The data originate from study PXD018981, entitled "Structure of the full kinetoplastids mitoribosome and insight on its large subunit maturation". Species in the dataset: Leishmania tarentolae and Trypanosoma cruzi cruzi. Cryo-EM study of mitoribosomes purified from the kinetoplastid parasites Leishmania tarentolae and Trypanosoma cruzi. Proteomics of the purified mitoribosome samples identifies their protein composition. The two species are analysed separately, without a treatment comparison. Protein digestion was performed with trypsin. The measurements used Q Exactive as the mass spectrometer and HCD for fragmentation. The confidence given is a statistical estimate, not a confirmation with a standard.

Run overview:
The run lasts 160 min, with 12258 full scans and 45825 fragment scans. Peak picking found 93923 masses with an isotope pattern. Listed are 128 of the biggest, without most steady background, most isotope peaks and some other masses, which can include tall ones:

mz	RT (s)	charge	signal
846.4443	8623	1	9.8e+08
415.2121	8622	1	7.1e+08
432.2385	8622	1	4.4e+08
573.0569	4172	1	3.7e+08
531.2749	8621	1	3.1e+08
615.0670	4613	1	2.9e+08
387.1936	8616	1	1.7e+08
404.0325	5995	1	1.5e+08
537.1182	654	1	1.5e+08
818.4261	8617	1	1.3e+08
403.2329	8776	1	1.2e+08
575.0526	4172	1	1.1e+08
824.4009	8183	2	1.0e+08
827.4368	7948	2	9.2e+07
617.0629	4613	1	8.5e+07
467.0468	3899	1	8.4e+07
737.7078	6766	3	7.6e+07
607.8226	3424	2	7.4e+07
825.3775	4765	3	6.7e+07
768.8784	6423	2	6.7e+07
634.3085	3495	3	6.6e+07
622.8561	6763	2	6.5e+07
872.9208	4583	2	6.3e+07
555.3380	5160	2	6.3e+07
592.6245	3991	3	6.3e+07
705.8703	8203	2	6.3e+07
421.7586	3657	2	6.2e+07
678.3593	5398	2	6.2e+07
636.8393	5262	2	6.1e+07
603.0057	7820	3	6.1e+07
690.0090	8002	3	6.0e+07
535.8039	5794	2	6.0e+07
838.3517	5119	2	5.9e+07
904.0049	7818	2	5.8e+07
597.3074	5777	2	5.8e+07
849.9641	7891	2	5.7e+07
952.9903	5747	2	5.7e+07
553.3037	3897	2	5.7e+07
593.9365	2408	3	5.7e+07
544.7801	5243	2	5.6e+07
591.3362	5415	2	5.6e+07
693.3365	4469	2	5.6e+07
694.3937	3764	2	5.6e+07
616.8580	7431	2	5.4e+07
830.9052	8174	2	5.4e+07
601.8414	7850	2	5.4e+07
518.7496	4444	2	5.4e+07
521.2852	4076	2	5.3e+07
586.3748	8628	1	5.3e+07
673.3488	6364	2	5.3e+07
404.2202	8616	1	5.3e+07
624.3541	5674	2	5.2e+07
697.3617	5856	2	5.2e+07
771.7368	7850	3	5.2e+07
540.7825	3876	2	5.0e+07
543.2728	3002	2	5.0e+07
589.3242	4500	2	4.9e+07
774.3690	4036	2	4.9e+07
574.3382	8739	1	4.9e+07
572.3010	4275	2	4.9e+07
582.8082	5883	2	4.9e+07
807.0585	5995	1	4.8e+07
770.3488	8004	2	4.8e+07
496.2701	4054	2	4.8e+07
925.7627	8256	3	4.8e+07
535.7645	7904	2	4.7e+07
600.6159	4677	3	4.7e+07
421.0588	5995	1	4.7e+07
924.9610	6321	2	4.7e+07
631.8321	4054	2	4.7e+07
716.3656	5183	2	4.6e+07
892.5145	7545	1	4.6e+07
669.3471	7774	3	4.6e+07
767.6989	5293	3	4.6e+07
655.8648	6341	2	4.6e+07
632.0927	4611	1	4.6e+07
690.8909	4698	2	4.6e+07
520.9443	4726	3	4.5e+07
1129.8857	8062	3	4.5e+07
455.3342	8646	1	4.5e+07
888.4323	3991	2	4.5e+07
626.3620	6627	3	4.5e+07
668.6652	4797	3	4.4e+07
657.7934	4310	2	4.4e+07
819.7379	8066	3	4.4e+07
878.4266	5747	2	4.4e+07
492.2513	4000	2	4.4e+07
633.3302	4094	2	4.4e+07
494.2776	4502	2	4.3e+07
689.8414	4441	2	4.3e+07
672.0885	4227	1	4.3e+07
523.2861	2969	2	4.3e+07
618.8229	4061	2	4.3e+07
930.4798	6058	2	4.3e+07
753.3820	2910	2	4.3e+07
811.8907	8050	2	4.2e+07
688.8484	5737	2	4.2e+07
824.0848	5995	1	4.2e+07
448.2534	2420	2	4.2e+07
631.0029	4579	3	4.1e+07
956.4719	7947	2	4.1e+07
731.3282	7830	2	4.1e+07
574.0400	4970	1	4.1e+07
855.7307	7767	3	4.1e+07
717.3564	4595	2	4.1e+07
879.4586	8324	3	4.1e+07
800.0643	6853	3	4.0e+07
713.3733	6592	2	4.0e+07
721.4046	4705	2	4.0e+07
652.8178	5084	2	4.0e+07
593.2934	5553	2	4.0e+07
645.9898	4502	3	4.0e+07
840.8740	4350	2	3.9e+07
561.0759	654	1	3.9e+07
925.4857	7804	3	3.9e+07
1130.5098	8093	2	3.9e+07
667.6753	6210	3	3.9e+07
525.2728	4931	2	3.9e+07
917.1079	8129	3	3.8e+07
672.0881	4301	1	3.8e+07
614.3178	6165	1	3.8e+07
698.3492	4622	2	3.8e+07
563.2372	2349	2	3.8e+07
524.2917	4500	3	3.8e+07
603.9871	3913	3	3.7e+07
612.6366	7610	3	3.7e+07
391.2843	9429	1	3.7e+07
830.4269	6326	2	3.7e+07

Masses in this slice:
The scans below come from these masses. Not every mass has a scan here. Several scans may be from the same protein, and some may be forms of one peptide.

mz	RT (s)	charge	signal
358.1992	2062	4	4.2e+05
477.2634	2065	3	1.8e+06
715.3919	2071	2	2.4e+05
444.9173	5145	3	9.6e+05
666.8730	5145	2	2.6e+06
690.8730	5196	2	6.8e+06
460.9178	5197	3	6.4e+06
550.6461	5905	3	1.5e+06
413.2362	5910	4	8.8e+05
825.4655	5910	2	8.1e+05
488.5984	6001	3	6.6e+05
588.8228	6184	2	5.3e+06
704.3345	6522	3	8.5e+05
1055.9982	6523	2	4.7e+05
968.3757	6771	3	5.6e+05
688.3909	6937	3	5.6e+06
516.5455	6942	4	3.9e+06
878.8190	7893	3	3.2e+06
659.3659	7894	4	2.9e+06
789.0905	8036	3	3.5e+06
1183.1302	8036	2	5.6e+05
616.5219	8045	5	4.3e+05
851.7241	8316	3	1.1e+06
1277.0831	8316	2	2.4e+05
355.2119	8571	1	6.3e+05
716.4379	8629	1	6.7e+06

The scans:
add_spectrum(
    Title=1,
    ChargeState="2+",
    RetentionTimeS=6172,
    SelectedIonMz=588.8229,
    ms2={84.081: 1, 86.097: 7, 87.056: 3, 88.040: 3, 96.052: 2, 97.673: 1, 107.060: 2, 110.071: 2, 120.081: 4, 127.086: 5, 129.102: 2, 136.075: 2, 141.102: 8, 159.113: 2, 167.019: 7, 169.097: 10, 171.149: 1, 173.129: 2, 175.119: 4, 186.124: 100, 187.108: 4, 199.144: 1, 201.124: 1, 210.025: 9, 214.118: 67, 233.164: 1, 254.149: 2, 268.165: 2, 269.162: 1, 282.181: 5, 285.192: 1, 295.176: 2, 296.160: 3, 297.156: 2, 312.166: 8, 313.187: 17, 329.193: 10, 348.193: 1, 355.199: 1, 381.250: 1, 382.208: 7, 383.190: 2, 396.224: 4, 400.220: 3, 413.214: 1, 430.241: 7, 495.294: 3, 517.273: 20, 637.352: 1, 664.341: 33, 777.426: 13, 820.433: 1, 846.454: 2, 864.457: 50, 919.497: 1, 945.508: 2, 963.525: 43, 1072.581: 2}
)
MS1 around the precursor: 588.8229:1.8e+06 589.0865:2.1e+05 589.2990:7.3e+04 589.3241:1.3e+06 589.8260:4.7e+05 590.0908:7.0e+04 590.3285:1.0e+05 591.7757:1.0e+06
Possible peptides:
- NVVSLFSTPGR | very high, 99%
Source protein: Large ribosomal subunit protein bL21m (LtaPh_1407700, A0A640KH80)
Peak assignments: 175.119: y1 | 329.193: y3 | 430.241: y4 | 517.273: y5 | 664.341: y6 | 777.426: y7 | 864.457: y8 | 963.525: y9 | 214.118: b2 | 313.187: b3 | 400.220: b4 | 945.508: b9 | 312.166: y3-NH3 | 413.214: y4-NH3 | 846.454: y8-H2O | 295.176: b3-H2O | 296.160: b3-NH3 | 382.208: b4-H2O | 383.190: b4-NH3 | 495.294: b5-H2O | 87.056: a1 | 186.124: a2 | 285.192: a3 | 159.113: internal VS-CO | 169.097: internal VS-H2O | 171.149: internal VV-CO | 173.129: internal SL-CO | 187.108: internal VS | 199.144: internal VV | 201.124: internal SL | 348.193: internal SLF | 86.097: imm(L/I) | 120.081: imm(F)

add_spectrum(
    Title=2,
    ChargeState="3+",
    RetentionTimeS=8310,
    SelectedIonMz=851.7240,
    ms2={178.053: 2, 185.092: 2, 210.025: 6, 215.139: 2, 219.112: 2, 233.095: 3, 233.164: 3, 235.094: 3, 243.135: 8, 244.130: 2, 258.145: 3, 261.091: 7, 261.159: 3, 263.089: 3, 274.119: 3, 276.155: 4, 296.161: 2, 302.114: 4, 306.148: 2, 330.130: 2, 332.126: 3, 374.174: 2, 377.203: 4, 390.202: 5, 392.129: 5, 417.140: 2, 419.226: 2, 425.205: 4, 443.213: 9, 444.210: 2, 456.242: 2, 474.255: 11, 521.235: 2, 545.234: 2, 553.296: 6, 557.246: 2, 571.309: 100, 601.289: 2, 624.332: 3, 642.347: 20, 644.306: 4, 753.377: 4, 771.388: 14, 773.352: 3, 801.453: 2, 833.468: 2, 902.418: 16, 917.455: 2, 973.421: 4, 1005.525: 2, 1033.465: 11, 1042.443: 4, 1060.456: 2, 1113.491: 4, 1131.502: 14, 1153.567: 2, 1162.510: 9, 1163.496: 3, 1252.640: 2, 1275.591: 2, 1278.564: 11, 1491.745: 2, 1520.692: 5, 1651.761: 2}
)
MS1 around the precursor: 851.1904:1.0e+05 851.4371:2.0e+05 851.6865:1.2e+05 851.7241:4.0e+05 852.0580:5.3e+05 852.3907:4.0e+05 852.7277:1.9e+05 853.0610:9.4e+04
Possible peptides:
- DWDKVEEASAFLEMMEAPPTEK | very high, 99%
Source protein: Large ribosomal subunit protein bL21m (LtaPh_1407700, A0A640KH80)
Peak assignments: 276.155: y2 | 377.203: y3 | 474.255: y4 | 571.309: y5 | 642.347: y6 | 771.388: y7 | 1033.465: y9 | 1162.510: y10 | 1275.591: y11 | 302.114: b2 | 417.140: b3 | 545.234: b4 | 644.306: b5 | 773.352: b6 | 973.421: b8 | 1060.456: b9 | 1131.502: b10 | 1278.564: b11 | 1520.692: b13 | 258.145: y2-H2O | 456.242: y4-H2O | 553.296: y5-H2O | 624.332: y6-H2O | 753.377: y7-H2O | 1042.443: b9-H2O | 1113.491: b10-H2O | 557.246: b10-H2O++ | 274.119: a2 | 215.139: internal LE-CO | 219.112: internal AF | 233.095: internal EM-CO | 233.164: internal FL-CO | 235.094: internal MM-CO | 243.135: internal LE | 244.130: internal DK | 261.091: internal EM | 261.159: internal FL | 263.089: internal MM | 296.161: internal PPT | 330.130: internal EEA | 332.126: internal MEA | 374.174: internal LEM | 390.202: internal FLE | 392.129: internal EMM | 419.226: internal SAFL | 425.205: internal PPTE

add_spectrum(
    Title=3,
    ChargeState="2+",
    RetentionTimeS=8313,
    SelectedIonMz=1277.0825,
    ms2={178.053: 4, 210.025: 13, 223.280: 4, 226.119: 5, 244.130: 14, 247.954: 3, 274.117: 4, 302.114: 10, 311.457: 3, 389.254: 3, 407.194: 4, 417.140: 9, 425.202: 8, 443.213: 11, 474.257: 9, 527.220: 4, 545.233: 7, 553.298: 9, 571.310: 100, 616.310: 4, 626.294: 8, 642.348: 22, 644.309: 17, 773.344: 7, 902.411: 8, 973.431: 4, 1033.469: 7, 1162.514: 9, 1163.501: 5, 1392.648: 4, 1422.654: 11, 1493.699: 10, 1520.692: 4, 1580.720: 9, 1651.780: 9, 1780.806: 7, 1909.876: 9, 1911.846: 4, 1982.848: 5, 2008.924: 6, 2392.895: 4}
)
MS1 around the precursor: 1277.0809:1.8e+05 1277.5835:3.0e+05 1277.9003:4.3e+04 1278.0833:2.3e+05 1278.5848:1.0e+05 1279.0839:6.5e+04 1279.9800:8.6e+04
The same neutral mass as scan 2, in a different charge state and at about the same time. Recurring here: scan 2's b6, b8, b13, y4, y5, y6, y9 and y10.
Possible peptides:
- DWDKVEEASAFLEMMEAPPTEK | very high, 99%
Source protein: Large ribosomal subunit protein bL21m (LtaPh_1407700, A0A640KH80)
Peak assignments: 474.257: y4 | 571.310: y5 | 642.348: y6 | 902.411: y8 | 1033.469: y9 | 1162.514: y10 | 1422.654: y12 | 1493.699: y13 | 1580.720: y14 | 1651.780: y15 | 1780.806: y16 | 1909.876: y17 | 2008.924: y18 | 302.114: b2 | 417.140: b3 | 545.233: b4 | 644.309: b5 | 773.344: b6 | 973.431: b8 | 1520.692: b13 | 1911.846: b16 | 1982.848: b17 | 553.298: y5-H2O | 527.220: b4-H2O | 626.294: b5-H2O | 274.117: a2 | 616.310: a5 | 244.130: internal DK | 425.202: internal PPTE

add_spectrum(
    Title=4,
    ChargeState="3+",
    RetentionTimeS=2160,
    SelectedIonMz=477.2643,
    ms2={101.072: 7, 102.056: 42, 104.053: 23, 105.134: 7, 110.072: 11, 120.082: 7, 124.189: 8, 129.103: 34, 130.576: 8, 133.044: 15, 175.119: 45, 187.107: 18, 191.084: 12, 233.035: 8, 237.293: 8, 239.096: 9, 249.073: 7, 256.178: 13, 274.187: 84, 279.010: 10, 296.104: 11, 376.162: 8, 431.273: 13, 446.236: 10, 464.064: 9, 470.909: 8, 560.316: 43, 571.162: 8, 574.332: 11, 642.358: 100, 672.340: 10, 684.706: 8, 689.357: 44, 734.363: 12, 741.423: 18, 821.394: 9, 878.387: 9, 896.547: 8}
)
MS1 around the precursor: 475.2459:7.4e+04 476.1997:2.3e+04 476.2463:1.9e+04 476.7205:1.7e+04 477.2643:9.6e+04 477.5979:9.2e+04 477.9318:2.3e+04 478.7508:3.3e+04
Possible peptides:
- VRVTADVEEQKR | very high, 99%
Source protein: Large ribosomal subunit protein bL21m (LtaPh_1407700, A0A640KH80)
Peak assignments: 175.119: y1 | 431.273: y3 | 560.316: y4 | 689.357: y5 | 256.178: b2 | 642.358: b6 | 741.423: b7 | 101.072: imm(Q) | 102.056: imm(E)

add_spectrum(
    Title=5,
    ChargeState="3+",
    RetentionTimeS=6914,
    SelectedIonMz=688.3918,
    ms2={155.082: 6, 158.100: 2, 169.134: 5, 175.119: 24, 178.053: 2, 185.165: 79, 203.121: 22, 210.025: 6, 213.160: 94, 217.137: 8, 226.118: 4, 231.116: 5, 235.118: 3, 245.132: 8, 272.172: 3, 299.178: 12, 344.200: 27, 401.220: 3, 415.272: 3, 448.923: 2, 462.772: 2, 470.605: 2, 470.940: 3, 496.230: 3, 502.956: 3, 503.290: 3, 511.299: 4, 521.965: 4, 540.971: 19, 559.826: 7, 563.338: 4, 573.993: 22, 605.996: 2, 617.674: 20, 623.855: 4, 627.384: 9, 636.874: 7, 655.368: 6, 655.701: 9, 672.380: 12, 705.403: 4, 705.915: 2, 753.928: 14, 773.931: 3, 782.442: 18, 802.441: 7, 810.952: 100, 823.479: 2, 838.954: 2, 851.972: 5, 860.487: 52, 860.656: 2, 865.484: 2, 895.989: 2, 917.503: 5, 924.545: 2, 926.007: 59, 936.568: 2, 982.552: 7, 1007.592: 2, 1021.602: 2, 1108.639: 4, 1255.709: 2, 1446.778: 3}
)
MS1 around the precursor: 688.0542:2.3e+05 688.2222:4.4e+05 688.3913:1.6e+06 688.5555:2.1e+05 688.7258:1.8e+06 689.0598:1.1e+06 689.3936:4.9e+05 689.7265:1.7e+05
Possible peptides:
- VLMVGGPHFTAIGRPLLER | very high, 99%
Source protein: Large ribosomal subunit protein bL21m (LtaPh_1407700, A0A640KH80)
Peak assignments: 175.119: y1 | 627.384: y5 | 563.338: y10++ | 636.874: y11++ | 705.403: y12++ | 753.928: y13++ | 782.442: y14++ | 810.952: y15++ | 860.487: y16++ | 573.993: y16+++ | 926.007: y17++ | 617.674: y17+++ | 982.552: y18++ | 655.368: y18+++ | 213.160: b2 | 344.200: b3 | 823.479: y7-NH3 | 936.568: y8-NH3 | 1007.592: y9-NH3 | 1108.639: y10-NH3 | 1255.709: y11-NH3 | 773.931: y14-NH3++ | 802.441: y15-NH3++ | 851.972: y16-NH3++ | 185.165: a2 | 155.082: internal GP | 203.121: internal MV-CO | 217.137: internal LM-CO | 231.116: internal MV | 235.118: internal PH | 245.132: internal LM | 401.220: internal LMVG | 655.701: y18+++ isotope

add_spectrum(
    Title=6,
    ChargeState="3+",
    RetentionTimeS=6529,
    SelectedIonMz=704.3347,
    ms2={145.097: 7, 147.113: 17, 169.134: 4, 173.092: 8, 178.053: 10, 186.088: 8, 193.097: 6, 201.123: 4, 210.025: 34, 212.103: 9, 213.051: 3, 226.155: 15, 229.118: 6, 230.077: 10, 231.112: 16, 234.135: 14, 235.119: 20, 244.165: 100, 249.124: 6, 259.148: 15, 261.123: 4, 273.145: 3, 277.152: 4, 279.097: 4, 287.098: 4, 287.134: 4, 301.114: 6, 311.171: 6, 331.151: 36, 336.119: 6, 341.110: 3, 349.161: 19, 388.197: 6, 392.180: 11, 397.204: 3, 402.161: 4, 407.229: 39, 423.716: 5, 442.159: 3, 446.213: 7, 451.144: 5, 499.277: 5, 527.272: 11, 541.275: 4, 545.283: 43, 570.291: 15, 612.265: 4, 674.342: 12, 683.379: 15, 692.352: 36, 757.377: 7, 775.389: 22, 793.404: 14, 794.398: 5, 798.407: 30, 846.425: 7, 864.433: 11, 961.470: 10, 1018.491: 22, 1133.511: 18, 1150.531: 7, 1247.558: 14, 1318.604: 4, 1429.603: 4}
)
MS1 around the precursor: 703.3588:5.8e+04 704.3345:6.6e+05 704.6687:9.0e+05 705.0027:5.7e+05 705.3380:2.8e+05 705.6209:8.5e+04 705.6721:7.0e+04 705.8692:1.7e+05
Possible peptides:
- HPNPVFTANDGYDLYYPK | very high, 99%
Source protein: Large ribosomal subunit protein bL21m (LtaPh_1407700, A0A640KH80)
Peak assignments: 147.113: y1 | 244.165: y2 | 407.229: y3 | 570.291: y4 | 683.379: y5 | 798.407: y6 | 961.470: y7 | 1018.491: y8 | 1133.511: y9 | 1247.558: y10 | 1318.604: y11 | 235.119: b2 | 349.161: b3 | 446.213: b4 | 545.283: b5 | 273.145: b5++ | 692.352: b6 | 793.404: b7 | 397.204: b7++ | 864.433: b8 | 1150.531: b11 | 226.155: y2-H2O | 331.151: b3-H2O | 527.272: b5-H2O | 674.342: b6-H2O | 775.389: b7-H2O | 388.197: b7-H2O++ | 846.425: b8-H2O | 423.716: b8-H2O++ | 145.097: internal TA-CO | 173.092: internal TA | 186.088: internal AN | 201.123: internal DL-CO | 212.103: internal PN | 229.118: internal DL | 230.077: internal ND | 231.112: internal FT-H2O | 249.124: internal FT | 261.123: internal YP | 277.152: internal LY | 279.097: internal YD | 287.098: internal NDG | 287.134: internal TAN | 301.114: internal AND | 311.171: internal NPV | 336.119: internal DGY | 392.180: internal YDL | 402.161: internal TAND | 451.144: internal DGYD

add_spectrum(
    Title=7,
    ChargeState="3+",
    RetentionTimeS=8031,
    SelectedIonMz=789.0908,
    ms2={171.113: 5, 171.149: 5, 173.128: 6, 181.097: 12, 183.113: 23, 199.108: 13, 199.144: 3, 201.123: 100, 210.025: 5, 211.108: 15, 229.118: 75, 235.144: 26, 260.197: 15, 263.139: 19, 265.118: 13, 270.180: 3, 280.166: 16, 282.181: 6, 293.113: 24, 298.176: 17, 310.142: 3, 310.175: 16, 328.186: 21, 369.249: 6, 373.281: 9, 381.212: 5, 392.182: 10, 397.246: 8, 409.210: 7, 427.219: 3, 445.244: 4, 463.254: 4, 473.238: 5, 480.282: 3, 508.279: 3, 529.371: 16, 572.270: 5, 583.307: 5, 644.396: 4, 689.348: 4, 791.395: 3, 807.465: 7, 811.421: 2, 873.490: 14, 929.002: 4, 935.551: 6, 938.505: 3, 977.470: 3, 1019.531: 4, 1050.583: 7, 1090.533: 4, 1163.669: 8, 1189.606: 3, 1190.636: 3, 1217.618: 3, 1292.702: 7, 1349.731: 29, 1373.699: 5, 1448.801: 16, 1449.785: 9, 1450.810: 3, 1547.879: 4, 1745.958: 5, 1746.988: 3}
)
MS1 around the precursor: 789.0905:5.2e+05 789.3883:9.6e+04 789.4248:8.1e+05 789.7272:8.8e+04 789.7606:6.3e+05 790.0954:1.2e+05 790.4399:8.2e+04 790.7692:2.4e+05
Possible peptides:
- EVVYEPTVVGELDKYDGVLLK | very high, 99%
Source protein: Large ribosomal subunit protein bL21m (LtaPh_1407700, A0A640KH80)
Peak assignments: 260.197: y2 | 373.281: y3 | 529.371: y5 | 644.396: y6 | 807.465: y7 | 935.551: y8 | 1050.583: y9 | 1163.669: y10 | 1292.702: y11 | 1349.731: y12 | 1448.801: y13 | 1547.879: y14 | 1745.958: y16 | 873.490: y16++ | 1019.531: y18++ | 229.118: b2 | 328.186: b3 | 929.002: y17-H2O++ | 211.108: b2-H2O | 310.175: b3-H2O | 473.238: b4-H2O | 201.123: a2 | 171.113: internal PT-CO | 171.149: internal VV-CO | 181.097: internal PT-H2O | 199.108: internal PT | 199.144: internal VV | 235.144: internal VY-CO | 263.139: internal VY | 265.118: internal YE-CO | 270.180: internal GVL | 280.166: internal PTV-H2O | 293.113: internal YE | 298.176: internal PTV | 392.182: internal VYE | 397.246: internal PTVV | 427.219: internal EPTV | 583.307: internal PTVVGE

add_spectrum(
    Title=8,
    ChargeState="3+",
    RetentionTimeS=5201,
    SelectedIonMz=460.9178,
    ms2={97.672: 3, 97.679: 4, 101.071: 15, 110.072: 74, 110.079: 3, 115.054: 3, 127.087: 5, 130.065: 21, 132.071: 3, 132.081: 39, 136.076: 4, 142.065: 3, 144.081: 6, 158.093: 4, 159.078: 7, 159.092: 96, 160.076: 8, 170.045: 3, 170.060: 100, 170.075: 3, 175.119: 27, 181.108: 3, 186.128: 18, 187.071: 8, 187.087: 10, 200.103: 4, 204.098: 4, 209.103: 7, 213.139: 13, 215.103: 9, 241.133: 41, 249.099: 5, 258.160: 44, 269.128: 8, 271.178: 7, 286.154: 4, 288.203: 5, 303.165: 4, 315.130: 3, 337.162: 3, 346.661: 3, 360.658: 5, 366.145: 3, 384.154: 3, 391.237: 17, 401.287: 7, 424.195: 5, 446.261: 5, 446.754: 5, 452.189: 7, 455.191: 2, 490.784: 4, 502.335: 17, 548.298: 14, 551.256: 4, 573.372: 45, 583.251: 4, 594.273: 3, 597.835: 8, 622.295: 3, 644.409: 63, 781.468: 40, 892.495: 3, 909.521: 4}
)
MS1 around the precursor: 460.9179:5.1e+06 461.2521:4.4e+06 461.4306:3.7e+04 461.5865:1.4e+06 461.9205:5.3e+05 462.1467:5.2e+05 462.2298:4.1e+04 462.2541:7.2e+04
Possible peptides:
- WVDAQHAATILR | very high, 99%
Source protein: Large ribosomal subunit protein bL21m (LtaPh_1407700, A0A640KH80)
Peak assignments: 175.119: y1 | 288.203: y2 | 401.287: y3 | 502.335: y4 | 573.372: y5 | 644.409: y6 | 781.468: y7 | 391.237: y7++ | 909.521: y8 | 490.784: y9++ | 548.298: y10++ | 597.835: y11++ | 286.154: b2 | 158.093: y1-NH3 | 271.178: y2-NH3 | 892.495: y8-NH3 | 446.261: y8-H2O++ | 446.754: y8-NH3++ | 583.251: b5-NH3 | 360.658: b6-NH3++ | 258.160: a2 | 159.078: internal DA-CO | 181.108: internal HA-CO | 187.071: internal DA | 200.103: internal AQ | 209.103: internal HA | 215.103: internal VD | 315.130: internal DAQ | 337.162: internal AQH | 452.189: internal DAQH | 101.071: imm(Q) | 110.072: imm(H) | 159.092: imm(W)

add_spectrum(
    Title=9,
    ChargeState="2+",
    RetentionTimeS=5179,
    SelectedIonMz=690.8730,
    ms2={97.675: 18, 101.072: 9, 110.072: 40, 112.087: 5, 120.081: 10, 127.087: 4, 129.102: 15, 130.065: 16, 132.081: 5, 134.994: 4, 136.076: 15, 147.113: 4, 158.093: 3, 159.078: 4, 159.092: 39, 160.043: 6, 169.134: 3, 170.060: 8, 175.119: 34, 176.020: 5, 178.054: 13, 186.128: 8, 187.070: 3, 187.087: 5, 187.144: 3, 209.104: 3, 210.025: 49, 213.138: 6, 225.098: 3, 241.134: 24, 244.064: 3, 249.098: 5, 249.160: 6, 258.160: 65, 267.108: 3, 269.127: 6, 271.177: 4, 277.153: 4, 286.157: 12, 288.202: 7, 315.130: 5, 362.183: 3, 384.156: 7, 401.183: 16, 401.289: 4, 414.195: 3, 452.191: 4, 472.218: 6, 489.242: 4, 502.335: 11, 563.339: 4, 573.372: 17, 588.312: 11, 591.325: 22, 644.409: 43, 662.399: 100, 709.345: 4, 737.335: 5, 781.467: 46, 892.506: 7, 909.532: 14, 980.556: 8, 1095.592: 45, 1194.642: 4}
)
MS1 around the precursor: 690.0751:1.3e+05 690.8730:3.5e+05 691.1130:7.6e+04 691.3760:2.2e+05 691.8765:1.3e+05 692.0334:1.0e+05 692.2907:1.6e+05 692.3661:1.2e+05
The same neutral mass as scan 8, at another charge and at about the same time. Recurring here: scan 8's y1, y2, y3, y4, y5, y6, y7 and y8.
Possible peptides:
- WVDAQHAATILR | very high, 99%
Source protein: Large ribosomal subunit protein bL21m (LtaPh_1407700, A0A640KH80)
Peak assignments: 175.119: y1 | 288.202: y2 | 401.289: y3 | 502.335: y4 | 573.372: y5 | 644.409: y6 | 781.467: y7 | 909.532: y8 | 980.556: y9 | 1095.592: y10 | 1194.642: y11 | 286.157: b2 | 401.183: b3 | 472.218: b4 | 737.335: b6 | 158.093: y1-NH3 | 271.177: y2-NH3 | 892.506: y8-NH3 | 258.160: a2 | 709.345: a6 | 159.078: internal DA-CO | 187.070: internal DA | 209.104: internal HA | 315.130: internal DAQ | 414.195: internal VDAQ | 452.191: internal DAQH | 101.072: imm(Q) | 110.072: imm(H) | 112.087: imm(R-NH3) | 159.092: imm(W)

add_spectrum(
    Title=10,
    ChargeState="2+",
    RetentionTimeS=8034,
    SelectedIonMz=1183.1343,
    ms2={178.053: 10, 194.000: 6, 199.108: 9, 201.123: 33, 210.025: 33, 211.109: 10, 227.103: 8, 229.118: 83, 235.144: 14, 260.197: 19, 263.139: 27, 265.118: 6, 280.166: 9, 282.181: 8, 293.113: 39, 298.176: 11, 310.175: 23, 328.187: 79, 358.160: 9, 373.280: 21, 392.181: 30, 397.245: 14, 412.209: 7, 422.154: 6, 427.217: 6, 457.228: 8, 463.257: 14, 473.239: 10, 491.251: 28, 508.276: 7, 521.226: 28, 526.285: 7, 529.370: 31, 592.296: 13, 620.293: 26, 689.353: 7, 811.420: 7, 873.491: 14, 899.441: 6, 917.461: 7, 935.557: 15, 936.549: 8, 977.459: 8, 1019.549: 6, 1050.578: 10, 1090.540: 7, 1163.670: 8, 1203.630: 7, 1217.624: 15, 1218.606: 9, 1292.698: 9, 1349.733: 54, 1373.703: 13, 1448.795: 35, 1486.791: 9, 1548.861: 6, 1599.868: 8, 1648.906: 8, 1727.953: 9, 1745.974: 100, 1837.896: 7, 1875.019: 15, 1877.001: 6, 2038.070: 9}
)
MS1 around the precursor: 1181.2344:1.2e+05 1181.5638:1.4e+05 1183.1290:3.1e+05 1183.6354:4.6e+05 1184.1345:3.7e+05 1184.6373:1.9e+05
The same neutral mass as scan 7, at another charge and at about the same time. Recurring here: scan 7's y9, y10, y11, y12, y13, y16, y16++ and y18++.
Possible peptides:
- EVVYEPTVVGELDKYDGVLLK | very high, 99%
Source protein: Large ribosomal subunit protein bL21m (LtaPh_1407700, A0A640KH80)
Peak assignments: 260.197: y2 | 373.280: y3 | 529.370: y5 | 935.557: y8 | 1050.578: y9 | 1163.670: y10 | 1292.698: y11 | 1349.733: y12 | 1448.795: y13 | 1648.906: y15 | 1745.974: y16 | 873.491: y16++ | 1875.019: y17 | 2038.070: y18 | 1019.549: y18++ | 229.118: b2 | 328.187: b3 | 491.251: b4 | 620.293: b5 | 917.461: b8 | 1727.953: y16-H2O | 211.109: b2-H2O | 310.175: b3-H2O | 473.239: b4-H2O | 899.441: b8-H2O | 201.123: a2 | 463.257: a4 | 592.296: a5 | 199.108: internal PT | 227.103: internal EP | 235.144: internal VY-CO | 263.139: internal VY | 265.118: internal YE-CO | 280.166: internal PTV-H2O | 293.113: internal YE | 298.176: internal PTV | 358.160: internal ELD | 392.181: internal VYE | 397.245: internal PTVV | 427.217: internal EPTV

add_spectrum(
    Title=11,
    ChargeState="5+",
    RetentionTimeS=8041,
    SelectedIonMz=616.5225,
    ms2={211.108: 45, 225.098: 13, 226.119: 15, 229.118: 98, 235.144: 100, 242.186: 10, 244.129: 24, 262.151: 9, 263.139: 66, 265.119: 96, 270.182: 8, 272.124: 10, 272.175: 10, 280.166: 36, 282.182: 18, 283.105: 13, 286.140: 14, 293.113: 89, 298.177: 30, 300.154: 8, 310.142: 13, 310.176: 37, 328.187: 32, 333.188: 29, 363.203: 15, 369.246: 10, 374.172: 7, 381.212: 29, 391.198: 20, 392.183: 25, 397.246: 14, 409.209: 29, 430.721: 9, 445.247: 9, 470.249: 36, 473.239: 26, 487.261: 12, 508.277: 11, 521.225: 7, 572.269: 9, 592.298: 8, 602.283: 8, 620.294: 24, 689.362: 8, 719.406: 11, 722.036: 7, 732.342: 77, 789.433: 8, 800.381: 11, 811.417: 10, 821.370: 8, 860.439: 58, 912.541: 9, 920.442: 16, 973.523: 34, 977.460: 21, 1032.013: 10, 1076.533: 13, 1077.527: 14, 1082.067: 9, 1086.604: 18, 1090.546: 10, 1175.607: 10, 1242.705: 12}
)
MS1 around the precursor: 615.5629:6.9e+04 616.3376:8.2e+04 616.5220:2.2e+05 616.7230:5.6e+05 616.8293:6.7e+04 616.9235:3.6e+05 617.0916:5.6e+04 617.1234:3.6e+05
Relative to scan 10, this peptide measures about 713.32 Da heavier. The peaks in common include scan 10's b2, b3 and b5. Shifted by that mass: scan 10's y2 to 973.523 (y8 here), y3 to 1086.604 (y9 here), y5 to 1242.705 (y11 here).
Possible peptides:
- EVVYEPTVVGELDKYDGVLLKDFHASR | high, 90%
Source protein: Large ribosomal subunit protein bL21m (LtaPh_1407700, A0A640KH80)
Peak assignments: 262.151: y2 | 333.188: y3 | 470.249: y4 | 732.342: y6 | 860.439: y7 | 430.721: y7++ | 973.523: y8 | 487.261: y8++ | 1086.604: y9 | 1242.705: y11 | 229.118: b2 | 328.187: b3 | 620.294: b5 | 300.154: y5-H2O++ | 211.108: b2-H2O | 310.176: b3-H2O | 473.239: b4-H2O | 602.283: b5-H2O | 800.381: b7-H2O | 592.298: a5 | 270.182: internal GVL | 272.124: internal DGV | 280.166: internal PTV-H2O | 286.140: internal VGE | 298.177: internal PTV | 374.172: internal VYE-H2O | 391.198: internal KDF | 392.183: internal VYE | 397.246: internal PTVV

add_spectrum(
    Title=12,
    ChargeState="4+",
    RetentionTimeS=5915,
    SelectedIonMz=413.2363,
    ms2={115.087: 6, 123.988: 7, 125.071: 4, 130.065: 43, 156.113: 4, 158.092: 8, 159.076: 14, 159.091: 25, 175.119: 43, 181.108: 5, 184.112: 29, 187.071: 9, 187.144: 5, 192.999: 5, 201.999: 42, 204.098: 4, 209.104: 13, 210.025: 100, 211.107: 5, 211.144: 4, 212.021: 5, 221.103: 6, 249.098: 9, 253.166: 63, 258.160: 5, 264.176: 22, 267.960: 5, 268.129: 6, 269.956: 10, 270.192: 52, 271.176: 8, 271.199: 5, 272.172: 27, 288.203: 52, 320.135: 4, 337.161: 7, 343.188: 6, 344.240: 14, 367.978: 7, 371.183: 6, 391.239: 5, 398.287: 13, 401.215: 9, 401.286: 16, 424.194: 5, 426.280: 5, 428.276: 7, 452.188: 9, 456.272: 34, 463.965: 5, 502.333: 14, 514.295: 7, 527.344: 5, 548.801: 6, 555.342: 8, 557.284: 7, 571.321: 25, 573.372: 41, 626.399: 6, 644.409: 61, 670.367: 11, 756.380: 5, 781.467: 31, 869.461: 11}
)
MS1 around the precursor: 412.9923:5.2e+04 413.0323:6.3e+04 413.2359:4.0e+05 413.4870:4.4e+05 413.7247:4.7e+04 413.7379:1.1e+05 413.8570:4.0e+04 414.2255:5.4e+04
Compared with scan 8, the neutral mass is about 269.18 Da heavier. Recurring here: that scan's y1, y2, y3, y4, y5, y6, y7 and y7++. Shifted by that mass: scan 8's b2 to 555.342 (b4 here).
Possible peptides:
- LRWVDAQHAATILR | very high, 99%
Source protein: Large ribosomal subunit protein bL21m (LtaPh_1407700, A0A640KH80)
Peak assignments: 175.119: y1 | 288.203: y2 | 401.286: y3 | 502.333: y4 | 573.372: y5 | 644.409: y6 | 781.467: y7 | 391.239: y7++ | 270.192: b2 | 456.272: b3 | 555.342: b4 | 670.367: b5 | 869.461: b7 | 158.092: y1-NH3 | 271.176: y2-NH3 | 626.399: y6-H2O | 253.166: b2-NH3 | 428.276: a3 | 527.344: a4 | 159.076: internal DA-CO | 181.108: internal HA-CO | 187.071: internal DA | 209.104: internal HA | 337.161: internal AQH | 343.188: internal RW | 452.188: internal DAQH | 557.284: internal RWVD | 159.091: imm(W)

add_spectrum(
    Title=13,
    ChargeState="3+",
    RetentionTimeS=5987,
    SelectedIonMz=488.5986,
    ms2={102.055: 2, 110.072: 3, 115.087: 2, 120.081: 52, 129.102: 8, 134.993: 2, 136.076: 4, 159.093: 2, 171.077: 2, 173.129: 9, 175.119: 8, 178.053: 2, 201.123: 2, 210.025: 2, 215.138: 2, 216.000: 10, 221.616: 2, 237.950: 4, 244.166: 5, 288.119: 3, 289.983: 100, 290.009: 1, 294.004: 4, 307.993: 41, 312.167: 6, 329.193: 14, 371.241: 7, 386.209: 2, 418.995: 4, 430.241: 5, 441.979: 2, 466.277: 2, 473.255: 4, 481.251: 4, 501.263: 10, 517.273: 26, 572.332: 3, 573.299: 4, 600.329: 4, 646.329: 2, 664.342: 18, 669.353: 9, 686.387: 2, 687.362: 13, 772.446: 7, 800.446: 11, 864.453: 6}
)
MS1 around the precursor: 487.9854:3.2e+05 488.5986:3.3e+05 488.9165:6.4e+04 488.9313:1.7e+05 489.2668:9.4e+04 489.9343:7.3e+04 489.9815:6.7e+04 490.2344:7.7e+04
Compared with scan 1, the neutral mass is about 287.14 Da heavier. The peaks in common include that scan's y1, y3, y4, y5, y6 and y8. Moved by the same mass: scan 1's b2 to 501.263 (b4 here), b3 to 600.329 (b5 here), b4 to 687.362 (b6 here).
Possible peptides:
- MRNVVSLFSTPGR | very high, 99%
Source protein: Large ribosomal subunit protein bL21m (LtaPh_1407700, A0A640KH80)
Peak assignments: 175.119: y1 | 329.193: y3 | 430.241: y4 | 517.273: y5 | 664.342: y6 | 864.453: y8 | 501.263: b4 | 600.329: b5 | 687.362: b6 | 800.446: b7 | 312.167: y3-NH3 | 646.329: y6-H2O | 669.353: b6-H2O | 572.332: a5 | 772.446: a7 | 173.129: internal SL-CO | 201.123: internal SL | 120.081: imm(F)

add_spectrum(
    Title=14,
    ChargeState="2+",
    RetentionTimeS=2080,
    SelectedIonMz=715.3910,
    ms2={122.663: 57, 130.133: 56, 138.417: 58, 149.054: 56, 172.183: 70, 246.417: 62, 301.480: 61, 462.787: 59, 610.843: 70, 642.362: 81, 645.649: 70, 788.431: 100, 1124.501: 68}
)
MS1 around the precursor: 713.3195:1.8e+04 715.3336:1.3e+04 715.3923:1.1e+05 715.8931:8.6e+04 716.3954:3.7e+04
Possible peptides:
- VRVTADVEEQKR | low, 60%
Source protein: Large ribosomal subunit protein bL21m (LtaPh_1407700, A0A640KH80), if the peptide is right
Peak assignments: 788.431: y6 | 642.362: b6

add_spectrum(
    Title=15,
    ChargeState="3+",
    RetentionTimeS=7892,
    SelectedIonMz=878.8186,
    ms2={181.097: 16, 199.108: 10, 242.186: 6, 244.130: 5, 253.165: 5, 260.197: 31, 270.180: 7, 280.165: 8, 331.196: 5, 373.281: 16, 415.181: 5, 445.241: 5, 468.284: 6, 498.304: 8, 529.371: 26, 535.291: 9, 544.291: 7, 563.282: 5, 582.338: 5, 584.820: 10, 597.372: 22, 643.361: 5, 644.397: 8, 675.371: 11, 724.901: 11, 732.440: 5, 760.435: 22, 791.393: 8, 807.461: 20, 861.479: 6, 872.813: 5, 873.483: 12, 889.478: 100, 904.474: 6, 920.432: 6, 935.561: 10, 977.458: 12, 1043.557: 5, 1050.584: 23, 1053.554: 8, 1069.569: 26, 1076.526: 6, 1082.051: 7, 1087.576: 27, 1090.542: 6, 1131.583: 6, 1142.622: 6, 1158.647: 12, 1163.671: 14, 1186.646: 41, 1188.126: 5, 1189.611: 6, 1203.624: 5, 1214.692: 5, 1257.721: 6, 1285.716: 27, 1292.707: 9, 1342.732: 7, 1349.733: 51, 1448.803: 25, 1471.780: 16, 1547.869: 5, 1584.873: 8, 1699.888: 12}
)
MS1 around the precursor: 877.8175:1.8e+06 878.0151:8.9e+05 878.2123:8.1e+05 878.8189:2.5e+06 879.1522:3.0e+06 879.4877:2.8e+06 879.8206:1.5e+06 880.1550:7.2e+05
Compared with scan 10, the neutral mass is about 269.18 Da heavier. Shared peaks include that scan's y5, y8, y9, y10, y11, y12, y13 and y16++. Moved by the same mass: scan 10's b2 to 498.304 (b4 here), b3 to 597.372 (b5 here), b4 to 760.435 (b6 here), b5 to 889.478 (b7 here), b8 to 1186.646 (b10 here).
Possible peptides:
- IREVVYEPTVVGELDKYDGVLLK | very high, 99%
Source protein: Large ribosomal subunit protein bL21m (LtaPh_1407700, A0A640KH80)
Peak assignments: 260.197: y2 | 373.281: y3 | 529.371: y5 | 644.397: y6 | 807.461: y7 | 935.561: y8 | 468.284: y8++ | 1050.584: y9 | 1163.671: y10 | 582.338: y10++ | 1292.707: y11 | 1349.733: y12 | 675.371: y12++ | 1448.803: y13 | 724.901: y13++ | 1547.869: y14 | 873.483: y16++ | 498.304: b4 | 597.372: b5 | 760.435: b6 | 889.478: b7 | 445.241: b7++ | 1087.576: b9 | 544.291: b9++ | 1186.646: b10 | 1285.716: b11 | 643.361: b11++ | 1342.732: b12 | 1471.780: b13 | 1584.873: b14 | 1699.888: b15 | 1082.051: b19++ | 1131.583: b20++ | 1188.126: b21++ | 242.186: y2-H2O | 253.165: b2-NH3 | 1069.569: b9-H2O | 535.291: b9-H2O++ | 584.820: b10-H2O++ | 732.440: a6 | 861.479: a7 | 1158.647: a10 | 1257.721: a11 | 872.813: parent-H2O+++ | 181.097: internal PT-H2O | 199.108: internal PT | 244.130: internal DK | 270.180: internal GVL | 415.181: internal GELD

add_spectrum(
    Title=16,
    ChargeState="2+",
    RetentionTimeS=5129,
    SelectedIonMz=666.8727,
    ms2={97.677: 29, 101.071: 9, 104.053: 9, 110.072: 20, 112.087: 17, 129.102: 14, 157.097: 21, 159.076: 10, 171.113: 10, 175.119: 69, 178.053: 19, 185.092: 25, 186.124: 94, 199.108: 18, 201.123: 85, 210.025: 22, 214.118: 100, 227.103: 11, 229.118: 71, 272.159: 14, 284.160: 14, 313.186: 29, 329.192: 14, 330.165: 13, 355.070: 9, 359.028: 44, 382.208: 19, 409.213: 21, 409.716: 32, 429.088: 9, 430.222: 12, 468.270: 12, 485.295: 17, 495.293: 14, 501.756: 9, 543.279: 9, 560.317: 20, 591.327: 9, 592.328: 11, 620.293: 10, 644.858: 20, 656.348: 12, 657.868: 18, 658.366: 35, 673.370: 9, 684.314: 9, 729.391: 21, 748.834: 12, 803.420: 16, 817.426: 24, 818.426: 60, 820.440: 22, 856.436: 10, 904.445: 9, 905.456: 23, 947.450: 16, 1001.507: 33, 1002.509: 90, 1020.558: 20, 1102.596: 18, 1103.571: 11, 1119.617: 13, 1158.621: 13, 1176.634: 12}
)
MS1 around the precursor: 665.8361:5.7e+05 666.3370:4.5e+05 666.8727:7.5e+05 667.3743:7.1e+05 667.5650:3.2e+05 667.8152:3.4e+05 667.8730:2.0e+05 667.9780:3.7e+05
Relative to scan 1, this peptide measures about 156.10 Da heavier. Shared peaks include scan 1's b2, b3 and y1. Moved by the same mass: that scan's y3 to 485.295 (y4 here), y5 to 673.370 (y6 here), y6 to 820.440 (y7 here), y8 to 1020.558 (y9 here), y9 to 1119.617 (y10 here).
Possible peptides:
- NVVSLFSTPGRR | very high, 99%
Source protein: Large ribosomal subunit protein bL21m (LtaPh_1407700, A0A640KH80)
Peak assignments: 175.119: y1 | 485.295: y4 | 673.370: y6 | 820.440: y7 | 1020.558: y9 | 1119.617: y10 | 560.317: y10++ | 214.118: b2 | 313.186: b3 | 1002.509: b10 | 1158.621: b11 | 468.270: y4-NH3 | 656.348: y6-NH3 | 803.420: y7-NH3 | 1102.596: y10-NH3 | 382.208: b4-H2O | 495.293: b5-H2O | 729.391: b7-H2O | 186.124: a2 | 657.868: parent-H2O++ | 658.366: parent-NH3++ | 171.113: internal TP-CO | 199.108: internal TP | 201.123: internal SL | 112.087: imm(R-NH3)
Probable co-eluting peptide: DLTPSPEYVGPR, charge 2, m/z 665.84; its peaks: 229.118: b2 | 329.192: y3 | 330.165: b3 | 591.327: y5 | 904.445: y8 | 1001.507: y9

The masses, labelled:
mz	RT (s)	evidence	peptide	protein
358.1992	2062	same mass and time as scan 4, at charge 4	VRVTADVEEQKR	Large ribosomal subunit protein bL21m (A0A640KH80)
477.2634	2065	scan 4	VRVTADVEEQKR	Large ribosomal subunit protein bL21m (A0A640KH80)
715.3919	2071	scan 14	VRVTADVEEQKR (uncertain)	Large ribosomal subunit protein bL21m (A0A640KH80), if the peptide is right
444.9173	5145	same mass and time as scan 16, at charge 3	NVVSLFSTPGRR	Large ribosomal subunit protein bL21m (A0A640KH80)
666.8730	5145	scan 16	NVVSLFSTPGRR	Large ribosomal subunit protein bL21m (A0A640KH80)
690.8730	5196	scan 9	WVDAQHAATILR	Large ribosomal subunit protein bL21m (A0A640KH80)
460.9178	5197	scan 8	WVDAQHAATILR	Large ribosomal subunit protein bL21m (A0A640KH80)
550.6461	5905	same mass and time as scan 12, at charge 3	LRWVDAQHAATILR	Large ribosomal subunit protein bL21m (A0A640KH80)
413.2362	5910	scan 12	LRWVDAQHAATILR	Large ribosomal subunit protein bL21m (A0A640KH80)
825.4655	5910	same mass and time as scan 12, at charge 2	LRWVDAQHAATILR	Large ribosomal subunit protein bL21m (A0A640KH80)
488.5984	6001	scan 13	MRNVVSLFSTPGR	Large ribosomal subunit protein bL21m (A0A640KH80)
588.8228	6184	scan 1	NVVSLFSTPGR	Large ribosomal subunit protein bL21m (A0A640KH80)
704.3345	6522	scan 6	HPNPVFTANDGYDLYYPK	Large ribosomal subunit protein bL21m (A0A640KH80)
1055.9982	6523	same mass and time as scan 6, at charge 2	HPNPVFTANDGYDLYYPK	Large ribosomal subunit protein bL21m (A0A640KH80)
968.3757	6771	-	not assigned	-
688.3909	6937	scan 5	VLMVGGPHFTAIGRPLLER	Large ribosomal subunit protein bL21m (A0A640KH80)
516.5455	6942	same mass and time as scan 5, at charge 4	VLMVGGPHFTAIGRPLLER	Large ribosomal subunit protein bL21m (A0A640KH80)
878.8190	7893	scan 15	IREVVYEPTVVGELDKYDGVLLK	Large ribosomal subunit protein bL21m (A0A640KH80)
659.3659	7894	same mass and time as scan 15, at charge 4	IREVVYEPTVVGELDKYDGVLLK	Large ribosomal subunit protein bL21m (A0A640KH80)
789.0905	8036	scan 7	EVVYEPTVVGELDKYDGVLLK	Large ribosomal subunit protein bL21m (A0A640KH80)
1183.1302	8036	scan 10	EVVYEPTVVGELDKYDGVLLK	Large ribosomal subunit protein bL21m (A0A640KH80)
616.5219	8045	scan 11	EVVYEPTVVGELDKYDGVLLKDFHASR	Large ribosomal subunit protein bL21m (A0A640KH80)
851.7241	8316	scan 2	DWDKVEEASAFLEMMEAPPTEK	Large ribosomal subunit protein bL21m (A0A640KH80)
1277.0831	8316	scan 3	DWDKVEEASAFLEMMEAPPTEK	Large ribosomal subunit protein bL21m (A0A640KH80)
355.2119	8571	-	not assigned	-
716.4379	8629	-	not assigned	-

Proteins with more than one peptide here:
- Scans 1, 2, 3, 4, 5, 6, 7, 8, 9, 10, 11, 12, 13, 15 and 16: 12 peptides of Large ribosomal subunit protein bL21m (LtaPh_1407700, A0A640KH80). These scans cover residues 58-102 and 104-186 of its 186 residues. Scan 14 may belong here too.